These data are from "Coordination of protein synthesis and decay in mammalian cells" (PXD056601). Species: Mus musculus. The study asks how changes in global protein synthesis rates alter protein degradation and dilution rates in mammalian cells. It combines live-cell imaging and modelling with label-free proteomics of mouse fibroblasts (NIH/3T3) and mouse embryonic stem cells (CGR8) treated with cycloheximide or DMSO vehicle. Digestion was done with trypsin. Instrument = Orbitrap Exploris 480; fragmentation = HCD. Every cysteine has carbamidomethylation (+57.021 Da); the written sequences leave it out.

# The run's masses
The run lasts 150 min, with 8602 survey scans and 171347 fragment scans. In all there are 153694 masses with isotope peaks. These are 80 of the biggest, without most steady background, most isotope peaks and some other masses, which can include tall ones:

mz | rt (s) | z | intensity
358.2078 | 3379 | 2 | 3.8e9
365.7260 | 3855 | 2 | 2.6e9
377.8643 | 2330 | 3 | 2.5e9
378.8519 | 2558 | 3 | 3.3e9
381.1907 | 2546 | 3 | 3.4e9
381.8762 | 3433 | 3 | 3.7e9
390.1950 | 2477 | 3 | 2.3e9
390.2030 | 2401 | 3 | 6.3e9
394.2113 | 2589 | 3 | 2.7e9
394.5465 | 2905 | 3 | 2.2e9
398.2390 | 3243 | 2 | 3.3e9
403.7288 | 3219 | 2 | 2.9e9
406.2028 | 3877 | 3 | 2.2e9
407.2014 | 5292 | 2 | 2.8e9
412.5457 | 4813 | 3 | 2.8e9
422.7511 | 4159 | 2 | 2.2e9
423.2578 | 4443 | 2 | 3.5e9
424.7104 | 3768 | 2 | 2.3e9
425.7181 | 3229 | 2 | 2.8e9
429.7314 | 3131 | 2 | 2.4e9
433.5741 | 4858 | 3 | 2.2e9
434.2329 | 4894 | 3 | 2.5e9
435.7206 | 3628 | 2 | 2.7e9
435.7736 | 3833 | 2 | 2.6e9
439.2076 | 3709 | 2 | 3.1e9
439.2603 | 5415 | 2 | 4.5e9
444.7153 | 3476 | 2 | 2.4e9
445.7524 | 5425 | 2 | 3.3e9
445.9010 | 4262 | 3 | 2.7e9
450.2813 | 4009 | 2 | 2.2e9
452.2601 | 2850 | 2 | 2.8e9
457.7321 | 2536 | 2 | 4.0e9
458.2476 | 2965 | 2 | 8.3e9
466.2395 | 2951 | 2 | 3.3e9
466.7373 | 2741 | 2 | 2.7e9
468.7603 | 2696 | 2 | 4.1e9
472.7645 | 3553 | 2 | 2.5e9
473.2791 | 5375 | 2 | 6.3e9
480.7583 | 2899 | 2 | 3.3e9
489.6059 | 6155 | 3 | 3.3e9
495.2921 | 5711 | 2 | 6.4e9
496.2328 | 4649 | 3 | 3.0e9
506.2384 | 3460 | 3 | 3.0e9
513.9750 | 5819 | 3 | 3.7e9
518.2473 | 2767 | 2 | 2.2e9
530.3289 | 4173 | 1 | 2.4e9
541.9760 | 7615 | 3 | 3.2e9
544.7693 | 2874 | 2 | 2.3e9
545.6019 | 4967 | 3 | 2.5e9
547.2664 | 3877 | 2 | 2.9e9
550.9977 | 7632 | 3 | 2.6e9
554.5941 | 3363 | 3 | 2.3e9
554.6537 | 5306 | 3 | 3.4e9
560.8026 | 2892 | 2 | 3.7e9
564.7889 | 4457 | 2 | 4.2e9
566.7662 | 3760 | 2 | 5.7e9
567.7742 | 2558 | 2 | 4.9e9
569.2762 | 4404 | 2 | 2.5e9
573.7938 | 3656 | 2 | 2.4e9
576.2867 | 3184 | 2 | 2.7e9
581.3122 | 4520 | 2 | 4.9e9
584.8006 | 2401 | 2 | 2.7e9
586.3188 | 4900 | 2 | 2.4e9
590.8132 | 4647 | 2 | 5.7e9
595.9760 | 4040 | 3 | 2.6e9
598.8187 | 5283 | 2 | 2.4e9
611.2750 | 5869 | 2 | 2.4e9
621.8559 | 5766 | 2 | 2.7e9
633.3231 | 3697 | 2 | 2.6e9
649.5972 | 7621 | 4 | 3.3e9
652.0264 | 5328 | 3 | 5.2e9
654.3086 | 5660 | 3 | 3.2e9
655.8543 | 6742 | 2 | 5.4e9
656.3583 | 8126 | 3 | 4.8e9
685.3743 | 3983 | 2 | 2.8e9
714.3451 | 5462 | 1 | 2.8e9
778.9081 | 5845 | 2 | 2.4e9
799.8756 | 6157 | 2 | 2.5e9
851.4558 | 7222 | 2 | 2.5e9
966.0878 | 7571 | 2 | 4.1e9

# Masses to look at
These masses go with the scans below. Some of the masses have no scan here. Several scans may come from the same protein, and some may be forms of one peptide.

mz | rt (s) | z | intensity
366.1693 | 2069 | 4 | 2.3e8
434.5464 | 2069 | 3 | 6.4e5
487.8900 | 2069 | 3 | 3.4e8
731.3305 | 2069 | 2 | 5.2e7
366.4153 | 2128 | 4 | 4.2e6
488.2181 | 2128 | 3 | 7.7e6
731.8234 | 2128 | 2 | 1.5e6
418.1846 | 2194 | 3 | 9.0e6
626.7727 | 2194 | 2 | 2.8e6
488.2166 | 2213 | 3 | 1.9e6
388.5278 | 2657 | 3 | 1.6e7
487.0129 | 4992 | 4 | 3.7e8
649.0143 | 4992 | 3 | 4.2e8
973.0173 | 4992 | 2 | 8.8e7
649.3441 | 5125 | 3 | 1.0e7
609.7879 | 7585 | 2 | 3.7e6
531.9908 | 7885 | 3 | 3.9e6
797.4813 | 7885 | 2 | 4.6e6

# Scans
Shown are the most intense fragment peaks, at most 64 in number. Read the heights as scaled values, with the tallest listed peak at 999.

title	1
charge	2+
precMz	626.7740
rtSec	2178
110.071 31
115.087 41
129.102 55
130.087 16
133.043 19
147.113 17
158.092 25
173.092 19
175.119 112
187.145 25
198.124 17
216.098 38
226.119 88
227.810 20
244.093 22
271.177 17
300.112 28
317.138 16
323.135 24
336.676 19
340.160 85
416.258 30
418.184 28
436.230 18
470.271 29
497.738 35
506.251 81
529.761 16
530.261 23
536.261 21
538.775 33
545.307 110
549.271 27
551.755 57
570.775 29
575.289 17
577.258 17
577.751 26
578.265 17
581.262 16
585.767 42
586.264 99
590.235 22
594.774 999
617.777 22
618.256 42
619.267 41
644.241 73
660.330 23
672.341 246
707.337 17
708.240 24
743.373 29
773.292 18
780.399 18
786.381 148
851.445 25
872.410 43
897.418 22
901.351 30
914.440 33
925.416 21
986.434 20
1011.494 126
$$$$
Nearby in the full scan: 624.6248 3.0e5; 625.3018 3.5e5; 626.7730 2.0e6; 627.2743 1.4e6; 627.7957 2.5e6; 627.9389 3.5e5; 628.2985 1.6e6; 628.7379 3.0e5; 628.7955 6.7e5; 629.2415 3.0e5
Possible identities:
1. CREM(ox)DEQIR (90%)
From: Isoform 2 of Tropomyosin alpha-3 chain (Tpm3, P21107-2) (or a close relative)
Ion assignments: [(594.77, "precursor-CH4SO^2"), (175.12, "y1"), (545.31, "y4"), (644.24, "b5-CH4SO"), (872.41, "y7-CH4SO"), (618.26, "precursor-NH3^2"), (901.35, "b7-CH4SO"), (416.26, "y3"), (418.18, "a3"), (300.11, "b2-NH3"), (158.09, "y1-NH3"), (708.24, "b5"), (660.33, "y5"), (617.78, "precursor-H2O^2"), (133.04, "a1"), (773.29, "b6-CH4SO"), (271.18, "y2-NH3"), (317.14, "b2")]

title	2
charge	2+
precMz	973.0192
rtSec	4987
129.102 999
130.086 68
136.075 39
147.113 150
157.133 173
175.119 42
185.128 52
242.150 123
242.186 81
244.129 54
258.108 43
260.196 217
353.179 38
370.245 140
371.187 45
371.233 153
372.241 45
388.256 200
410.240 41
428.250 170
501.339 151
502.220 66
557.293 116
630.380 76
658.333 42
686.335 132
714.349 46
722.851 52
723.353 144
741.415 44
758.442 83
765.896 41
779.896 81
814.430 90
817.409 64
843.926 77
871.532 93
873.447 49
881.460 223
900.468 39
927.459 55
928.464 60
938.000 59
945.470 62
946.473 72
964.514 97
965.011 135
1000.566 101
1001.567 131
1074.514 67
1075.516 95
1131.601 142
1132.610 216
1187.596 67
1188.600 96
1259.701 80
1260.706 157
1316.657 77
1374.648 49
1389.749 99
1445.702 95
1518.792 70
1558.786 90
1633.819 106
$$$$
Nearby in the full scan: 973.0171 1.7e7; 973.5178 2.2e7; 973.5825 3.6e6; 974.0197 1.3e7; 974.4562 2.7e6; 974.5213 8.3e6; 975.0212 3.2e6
Possible identities:
1. ALKDEEKMELQEIQLK (99%)
From: Isoform 2 of Tropomyosin alpha-3 chain (Tpm3, P21107-2) (or a close relative)
Ion assignments: [(129.10, "y1-H2O"), (260.20, "y2"), (388.26, "y3"), (157.13, "a2"), (428.25, "b4"), (371.23, "y3-NH3"), (501.34, "y4"), (147.11, "y1"), (1131.60, "y9"), (370.25, "y3-H2O"), (686.34, "b6"), (242.15, "internal LQ"), (557.29, "b5"), (1000.57, "y8"), (1188.60, "b10 isotope"), (871.53, "y7"), (814.43, "b7"), (758.44, "y6"), (242.19, "y2-H2O"), (1259.70, "y10"), (630.38, "y5"), (946.47, "b8 isotope"), (130.09, "y1-NH3"), (1187.60, "b10"), (1074.51, "b9"), (945.47, "b8"), (928.46, "b8-H2O isotope"), (927.46, "b8-H2O"), (244.13, "internal KD"), (722.85, "b12^2"), (185.13, "b2"), (741.42, "y6-NH3"), (258.11, "internal QE"), (658.33, "b11^2"), (410.24, "b4-H2O")]

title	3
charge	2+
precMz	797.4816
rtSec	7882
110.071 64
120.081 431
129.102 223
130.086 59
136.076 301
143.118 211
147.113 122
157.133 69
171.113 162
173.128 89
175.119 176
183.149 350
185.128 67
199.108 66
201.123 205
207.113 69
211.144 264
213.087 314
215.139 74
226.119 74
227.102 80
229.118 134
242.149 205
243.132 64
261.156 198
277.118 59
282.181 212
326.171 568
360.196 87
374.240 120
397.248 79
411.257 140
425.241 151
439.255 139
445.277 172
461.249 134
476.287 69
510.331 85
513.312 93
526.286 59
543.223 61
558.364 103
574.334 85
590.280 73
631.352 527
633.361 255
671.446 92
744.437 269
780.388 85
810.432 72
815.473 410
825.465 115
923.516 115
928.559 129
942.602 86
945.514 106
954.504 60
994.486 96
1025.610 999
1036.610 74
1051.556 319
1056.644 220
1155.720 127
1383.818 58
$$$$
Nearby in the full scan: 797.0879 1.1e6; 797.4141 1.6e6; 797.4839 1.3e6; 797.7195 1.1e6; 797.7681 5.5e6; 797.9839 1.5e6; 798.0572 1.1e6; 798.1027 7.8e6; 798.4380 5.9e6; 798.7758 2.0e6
Possible identities:
1. LPDLVNSAILLALNK (99%)
From: Nuclear pore complex protein Nup133 (Nup133, Q8R0G9)
Ion assignments: [(326.17, "b3"), (183.15, "a2"), (211.14, "b2"), (129.10, "y1-H2O"), (1056.64, "y10"), (261.16, "y2"), (445.28, "y4"), (425.24, "internal PDLV"), (439.26, "b4"), (1155.72, "y11"), (147.11, "y1"), (374.24, "y3"), (923.52, "b9"), (558.36, "y5"), (671.45, "y6"), (942.60, "y9"), (1036.61, "b10"), (810.43, "b8"), (130.09, "y1-NH3"), (1383.82, "y13")]
Probable second peptide in the scan: GIAYVEFVDVSSVPLAIGLTGQR (3+), giving b2 171.11, y1 175.12, b3 242.15, y4 461.25, y5 574.33, y6 631.35, y7 744.44, b7 780.39, y8 815.47, y9 928.56, b9 994.49, y10 1025.61

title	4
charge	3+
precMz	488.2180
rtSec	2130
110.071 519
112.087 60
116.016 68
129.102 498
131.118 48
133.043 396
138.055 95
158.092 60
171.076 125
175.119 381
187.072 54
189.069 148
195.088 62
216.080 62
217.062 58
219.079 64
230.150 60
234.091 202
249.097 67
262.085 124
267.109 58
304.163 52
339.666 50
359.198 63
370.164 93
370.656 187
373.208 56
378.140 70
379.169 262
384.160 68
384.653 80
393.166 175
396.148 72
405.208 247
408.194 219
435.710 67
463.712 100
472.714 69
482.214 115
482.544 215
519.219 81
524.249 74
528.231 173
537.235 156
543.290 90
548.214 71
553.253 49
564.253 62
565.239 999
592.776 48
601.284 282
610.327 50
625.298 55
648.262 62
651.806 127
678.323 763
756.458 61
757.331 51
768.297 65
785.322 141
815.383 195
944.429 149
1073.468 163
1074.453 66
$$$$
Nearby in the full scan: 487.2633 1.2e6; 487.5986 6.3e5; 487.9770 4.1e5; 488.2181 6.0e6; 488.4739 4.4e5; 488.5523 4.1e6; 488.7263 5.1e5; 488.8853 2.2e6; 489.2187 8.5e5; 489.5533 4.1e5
Possible identities:
1. CTKEEHLCTQ(deam)R (99%)
From: Isoform 2 of Tropomyosin alpha-3 chain (Tpm3, P21107-2) (or a close relative)
Ion assignments: [(565.24, "y4"), (678.32, "y5"), (110.07, "immonium H"), (133.04, "a1"), (175.12, "y1"), (601.28, "y9^2"), (405.21, "y3"), (408.19, "y6^2"), (482.54, "precursor-NH3^3"), (234.09, "a2"), (815.38, "y6"), (393.17, "b6^2"), (528.23, "y8-H2O^2"), (1073.47, "y8"), (537.24, "y8^2"), (944.43, "y7"), (785.32, "b6"), (651.81, "y10^2"), (262.09, "b2"), (482.21, "precursor-H2O^3"), (463.71, "y7-H2O^2"), (519.22, "b4"), (384.65, "b6-NH3^2"), (524.25, "internal KEEH"), (396.15, "internal EEH"), (548.21, "y4-NH3"), (378.14, "internal EEH-H2O"), (472.71, "y7^2"), (384.16, "b6-H2O^2"), (249.10, "internal EH-H2O"), (768.30, "b6-NH3"), (648.26, "b5"), (158.09, "y1-NH3"), (230.15, "internal TK"), (112.09, "immonium R-NH3"), (267.11, "internal EH"), (304.16, "y2"), (757.33, "a6"), (339.67, "y5^2"), (592.78, "y9-NH3^2")]

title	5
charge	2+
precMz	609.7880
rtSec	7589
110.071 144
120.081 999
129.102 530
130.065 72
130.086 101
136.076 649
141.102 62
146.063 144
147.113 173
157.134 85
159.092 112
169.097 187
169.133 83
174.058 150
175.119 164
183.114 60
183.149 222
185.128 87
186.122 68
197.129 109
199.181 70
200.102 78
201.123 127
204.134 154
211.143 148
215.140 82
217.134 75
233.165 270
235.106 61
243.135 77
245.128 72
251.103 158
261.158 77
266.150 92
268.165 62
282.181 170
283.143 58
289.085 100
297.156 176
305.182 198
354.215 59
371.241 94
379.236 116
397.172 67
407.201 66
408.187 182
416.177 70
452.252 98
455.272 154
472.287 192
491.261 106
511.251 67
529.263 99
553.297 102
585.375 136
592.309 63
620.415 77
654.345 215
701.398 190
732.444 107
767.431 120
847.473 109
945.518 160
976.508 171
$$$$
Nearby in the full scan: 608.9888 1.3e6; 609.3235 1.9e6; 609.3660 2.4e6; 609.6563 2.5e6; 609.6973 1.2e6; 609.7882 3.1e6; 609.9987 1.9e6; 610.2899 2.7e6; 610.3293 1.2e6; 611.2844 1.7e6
Possible identities:
1. (ac)-MDYLTTFTGK (99%)
From: Oxidation resistance protein 1 (Oxr1, E9Q0A7)
Ion assignments: [(120.08, "immonium F"), (136.08, "immonium Y"), (129.10, "y1-H2O"), (654.35, "y6"), (305.18, "y3"), (147.11, "y1"), (204.13, "y2"), (174.06, "b1"), (146.06, "a1"), (767.43, "y7"), (553.30, "y5"), (130.09, "y1-NH3"), (289.09, "b2"), (452.25, "y4"), (186.12, "y2-H2O")]

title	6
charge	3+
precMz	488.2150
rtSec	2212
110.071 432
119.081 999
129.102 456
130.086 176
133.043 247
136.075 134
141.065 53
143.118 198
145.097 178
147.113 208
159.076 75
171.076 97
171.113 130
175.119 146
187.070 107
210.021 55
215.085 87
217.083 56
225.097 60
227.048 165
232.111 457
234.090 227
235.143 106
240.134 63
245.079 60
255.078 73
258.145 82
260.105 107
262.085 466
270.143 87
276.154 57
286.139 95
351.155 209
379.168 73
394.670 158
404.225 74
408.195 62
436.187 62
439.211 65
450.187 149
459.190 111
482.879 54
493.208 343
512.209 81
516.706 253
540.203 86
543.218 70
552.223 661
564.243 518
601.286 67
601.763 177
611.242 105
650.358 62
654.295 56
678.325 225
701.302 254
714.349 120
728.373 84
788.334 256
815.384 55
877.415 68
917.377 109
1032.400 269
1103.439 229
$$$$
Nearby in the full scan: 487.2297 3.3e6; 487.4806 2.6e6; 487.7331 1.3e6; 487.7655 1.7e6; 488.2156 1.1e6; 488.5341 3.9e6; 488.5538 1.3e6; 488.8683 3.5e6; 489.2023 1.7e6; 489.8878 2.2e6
Possible identities: unassigned

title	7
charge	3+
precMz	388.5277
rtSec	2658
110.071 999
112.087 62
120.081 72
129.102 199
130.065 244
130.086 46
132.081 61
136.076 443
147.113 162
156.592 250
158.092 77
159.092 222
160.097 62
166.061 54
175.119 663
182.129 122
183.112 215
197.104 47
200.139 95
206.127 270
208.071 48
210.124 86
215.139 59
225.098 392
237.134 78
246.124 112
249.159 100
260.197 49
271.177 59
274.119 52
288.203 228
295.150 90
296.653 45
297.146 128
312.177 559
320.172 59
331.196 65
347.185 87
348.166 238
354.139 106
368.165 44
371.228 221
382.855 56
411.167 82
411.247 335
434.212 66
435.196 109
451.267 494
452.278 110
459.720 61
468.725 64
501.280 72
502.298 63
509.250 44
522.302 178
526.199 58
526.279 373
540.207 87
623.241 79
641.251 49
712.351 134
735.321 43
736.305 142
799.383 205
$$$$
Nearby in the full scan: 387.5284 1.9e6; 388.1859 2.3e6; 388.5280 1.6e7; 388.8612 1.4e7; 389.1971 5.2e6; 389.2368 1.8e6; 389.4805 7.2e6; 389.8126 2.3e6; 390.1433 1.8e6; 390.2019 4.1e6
Possible identities:
1. QVHSWDVHR (99%)
From: Nuclear pore complex protein Nup133 (Nup133, Q8R0G9)
Ion assignments: [(110.07, "immonium H"), (175.12, "y1"), (312.18, "y2"), (411.25, "y3"), (206.13, "y3^2"), (156.59, "y2^2"), (348.17, "b3-NH3"), (159.09, "immonium W"), (799.38, "y6"), (736.31, "b6-NH3"), (712.35, "y5"), (246.12, "internal SW-CO"), (435.20, "b4-NH3"), (200.14, "a2"), (295.15, "y2-NH3"), (347.19, "b3-H2O"), (210.12, "b2-H2O"), (237.13, "internal VH"), (158.09, "y1-NH3"), (434.21, "b4-H2O"), (468.73, "y7^2"), (112.09, "immonium R-NH3"), (160.10, "immonium W isotope"), (459.72, "y7-H2O^2"), (382.86, "precursor-NH3^3"), (274.12, "internal SW"), (368.17, "b6-H2O^2"), (509.25, "y4-NH3"), (735.32, "b6-H2O")]
Probable second peptide in the scan: SHEGETAYIR (3+), giving b2 225.10, y2 288.20, b3 354.14, y3 451.27, y4 522.30, b5 540.21, b6 641.25

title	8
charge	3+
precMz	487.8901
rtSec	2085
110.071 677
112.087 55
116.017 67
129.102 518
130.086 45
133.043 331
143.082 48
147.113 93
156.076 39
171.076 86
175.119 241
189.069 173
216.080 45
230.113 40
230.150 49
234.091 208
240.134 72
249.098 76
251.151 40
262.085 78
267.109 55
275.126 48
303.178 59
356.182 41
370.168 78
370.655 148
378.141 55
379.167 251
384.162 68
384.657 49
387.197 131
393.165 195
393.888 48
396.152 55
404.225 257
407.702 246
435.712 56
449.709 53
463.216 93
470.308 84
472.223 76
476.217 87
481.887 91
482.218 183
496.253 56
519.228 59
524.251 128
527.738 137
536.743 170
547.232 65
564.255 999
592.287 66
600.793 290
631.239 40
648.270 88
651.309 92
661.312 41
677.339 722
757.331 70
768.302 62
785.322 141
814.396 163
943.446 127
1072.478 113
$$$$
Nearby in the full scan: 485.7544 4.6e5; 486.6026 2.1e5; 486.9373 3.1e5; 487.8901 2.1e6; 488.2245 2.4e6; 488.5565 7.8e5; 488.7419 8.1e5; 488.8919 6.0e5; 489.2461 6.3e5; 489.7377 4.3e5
Compared with scan 4, the neutral mass is about 0.98 Da lighter. The peaks in common include scan 4's b2, b4, b5, b6, b6^2 and y1. Moved by the same mass: that scan's y2 to 303.18, y3 to 404.23, y4 to 564.26, y5 to 677.34, y6 to 814.40.
Possible identities:
1. CTKEEHLCTQR (99%)
From: Isoform 2 of Tropomyosin alpha-3 chain (Tpm3, P21107-2) (or a close relative)
Ion assignments: [(564.26, "y4"), (677.34, "y5"), (110.07, "immonium H"), (133.04, "a1"), (600.79, "y9^2"), (404.23, "y3"), (407.70, "y6^2"), (175.12, "y1"), (234.09, "a2"), (393.17, "b6^2"), (482.22, "precursor-NH3^3"), (536.74, "y8^2"), (814.40, "y6"), (785.32, "b6"), (527.74, "y8-H2O^2"), (387.20, "y3-NH3"), (943.45, "y7"), (1072.48, "y8"), (463.22, "y7-H2O^2"), (651.31, "y10^2"), (481.89, "precursor-H2O^3"), (648.27, "b5"), (262.09, "b2"), (249.10, "internal EH-H2O"), (472.22, "y7^2"), (757.33, "a6"), (384.16, "b6-H2O^2"), (592.29, "y9-NH3^2"), (547.23, "y4-NH3"), (768.30, "b6-NH3"), (303.18, "y2"), (519.23, "b4"), (378.14, "internal EEH-H2O"), (267.11, "internal EH"), (396.15, "internal EEH"), (112.09, "immonium R-NH3"), (449.71, "b7^2"), (230.15, "internal TK"), (384.66, "b6-NH3^2"), (230.11, "internal TQ"), (251.15, "internal HL"), (631.24, "b5-NH3")]

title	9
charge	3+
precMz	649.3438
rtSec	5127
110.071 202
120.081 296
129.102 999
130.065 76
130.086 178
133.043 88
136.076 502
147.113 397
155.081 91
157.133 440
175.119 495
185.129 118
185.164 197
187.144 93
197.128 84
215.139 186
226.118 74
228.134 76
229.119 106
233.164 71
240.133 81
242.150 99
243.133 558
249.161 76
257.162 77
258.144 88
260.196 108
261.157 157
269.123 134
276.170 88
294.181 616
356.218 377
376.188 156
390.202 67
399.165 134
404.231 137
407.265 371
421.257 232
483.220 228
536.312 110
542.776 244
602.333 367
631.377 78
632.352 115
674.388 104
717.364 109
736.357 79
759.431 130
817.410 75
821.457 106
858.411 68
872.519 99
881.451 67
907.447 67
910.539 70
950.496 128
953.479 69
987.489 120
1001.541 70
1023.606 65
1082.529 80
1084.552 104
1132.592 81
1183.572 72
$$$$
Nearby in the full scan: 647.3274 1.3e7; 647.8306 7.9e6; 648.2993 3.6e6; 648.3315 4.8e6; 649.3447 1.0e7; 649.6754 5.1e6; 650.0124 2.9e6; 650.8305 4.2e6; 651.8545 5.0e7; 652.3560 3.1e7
Relative to scan 2, this peptide measures about 0.99 Da heavier. Recurring here: scan 2's b2, y1 and y2. Shifted by that mass: scan 2's y5 to 631.38, y6 to 759.43, y7 to 872.52, y8 to 1001.54, y9 to 1132.59.
Possible identities:
1. ALKDEEKMELQEIQ(deam)LK (60%)
2. ALKDEEKMELQ(deam)EIQLK (30%)
Same sequence; the site is what is uncertain.
From: Isoform 2 of Tropomyosin alpha-3 chain (Tpm3, P21107-2) (or a close relative)
Ion assignments, assuming the first: [(129.10, "y1-H2O"), (157.13, "a2"), (147.11, "y1"), (130.09, "y1-NH3"), (759.43, "y6"), (185.13, "b2"), (260.20, "y2"), (872.52, "y7"), (1132.59, "y9"), (631.38, "y5"), (817.41, "y13^2"), (1001.54, "y8"), (881.45, "y14^2")]

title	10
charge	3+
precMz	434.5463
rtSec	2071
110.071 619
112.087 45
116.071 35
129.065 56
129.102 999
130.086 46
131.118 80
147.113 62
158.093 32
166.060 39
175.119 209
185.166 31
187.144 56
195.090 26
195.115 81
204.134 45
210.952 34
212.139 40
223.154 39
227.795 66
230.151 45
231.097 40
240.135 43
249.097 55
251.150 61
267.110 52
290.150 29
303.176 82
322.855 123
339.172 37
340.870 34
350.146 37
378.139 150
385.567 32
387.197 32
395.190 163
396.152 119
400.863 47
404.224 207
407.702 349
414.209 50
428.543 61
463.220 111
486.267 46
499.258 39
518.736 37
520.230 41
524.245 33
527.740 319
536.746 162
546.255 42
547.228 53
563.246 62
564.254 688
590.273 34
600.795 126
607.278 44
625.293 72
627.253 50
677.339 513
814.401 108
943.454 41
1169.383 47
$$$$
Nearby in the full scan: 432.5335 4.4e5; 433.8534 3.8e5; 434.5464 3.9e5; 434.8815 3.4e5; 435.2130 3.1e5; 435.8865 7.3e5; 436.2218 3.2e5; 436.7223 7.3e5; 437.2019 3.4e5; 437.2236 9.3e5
Against scan 8, the neutral mass is about 160.03 Da lighter. The two peak together, so the shorter may have broken off the longer in the ion source. Recurring here: that scan's y2, y3, y4, y5, y6, y6^2, y8^2 and y9^2. Shifted by that mass: scan 8's b6 to 625.29 (b5 here).
Possible identities:
1. TKEEHLCTQR (99%)
From: Isoform 2 of Tropomyosin alpha-3 chain (Tpm3, P21107-2) (or a close relative)
Ion assignments: [(564.25, "y4"), (110.07, "immonium H"), (677.34, "y5"), (407.70, "y6^2"), (527.74, "y8-H2O^2"), (175.12, "y1"), (404.22, "y3"), (536.75, "y8^2"), (378.14, "internal EEH-H2O"), (600.80, "y9^2"), (396.15, "internal EEH"), (463.22, "y7-H2O^2"), (814.40, "y6"), (303.18, "y2"), (625.29, "b5"), (251.15, "internal HL"), (428.54, "precursor-H2O^3"), (249.10, "internal EH-H2O"), (547.23, "y4-NH3"), (267.11, "internal EH"), (400.86, "y9^3"), (112.09, "immonium R-NH3"), (230.15, "b2"), (607.28, "b5-H2O"), (212.14, "b2-H2O"), (223.15, "internal HL-CO"), (339.17, "y5^2"), (524.25, "internal KEEH"), (158.09, "y1-NH3"), (387.20, "y3-NH3")]

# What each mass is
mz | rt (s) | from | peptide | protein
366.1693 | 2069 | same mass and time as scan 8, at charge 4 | CTKEEHLCTQR | Tpm3 (or a close relative)
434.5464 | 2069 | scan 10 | TKEEHLCTQR | Tpm3 (or a close relative)
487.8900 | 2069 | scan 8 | CTKEEHLCTQR | Tpm3 (or a close relative)
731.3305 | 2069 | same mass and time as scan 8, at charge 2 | CTKEEHLCTQR | Tpm3 (or a close relative)
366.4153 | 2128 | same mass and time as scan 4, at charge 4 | CTKEEHLCTQ(deam)R | Tpm3 (or a close relative)
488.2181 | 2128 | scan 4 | CTKEEHLCTQ(deam)R | Tpm3 (or a close relative)
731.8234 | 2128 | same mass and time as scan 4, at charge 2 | CTKEEHLCTQ(deam)R | Tpm3 (or a close relative)
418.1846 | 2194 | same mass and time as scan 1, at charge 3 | CREM(ox)DEQIR | Tpm3 (or a close relative)
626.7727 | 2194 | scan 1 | CREM(ox)DEQIR | Tpm3 (or a close relative)
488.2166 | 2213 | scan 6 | not assigned | -
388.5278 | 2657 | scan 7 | QVHSWDVHR | Nup133
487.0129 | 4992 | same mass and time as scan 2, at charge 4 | ALKDEEKMELQEIQLK | Tpm3 (or a close relative)
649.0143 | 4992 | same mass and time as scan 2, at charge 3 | ALKDEEKMELQEIQLK | Tpm3 (or a close relative)
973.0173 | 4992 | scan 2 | ALKDEEKMELQEIQLK | Tpm3 (or a close relative)
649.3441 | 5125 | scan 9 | ALKDEEKMELQEIQ(deam)LK (site uncertain) | Tpm3 (or a close relative)
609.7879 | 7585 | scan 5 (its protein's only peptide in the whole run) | (ac)-MDYLTTFTGK | Oxr1 (rests on one peptide)
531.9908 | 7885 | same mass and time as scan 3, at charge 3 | LPDLVNSAILLALNK | Nup133
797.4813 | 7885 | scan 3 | LPDLVNSAILLALNK | Nup133

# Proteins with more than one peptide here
- Scans 1, 2, 4, 8, 9 and 10: 4 peptides of Isoform 2 of Tropomyosin alpha-3 chain (Tpm3, P21107-2). These scans cover residues 98-113, 154-162 and 226-236 of its 248 residues. Each could also come from a close relative.
- Scans 3 and 7: 2 peptides of Nuclear pore complex protein Nup133 (Nup133, Q8R0G9). These scans cover residues 305-313 and 659-673 of its 1155 residues.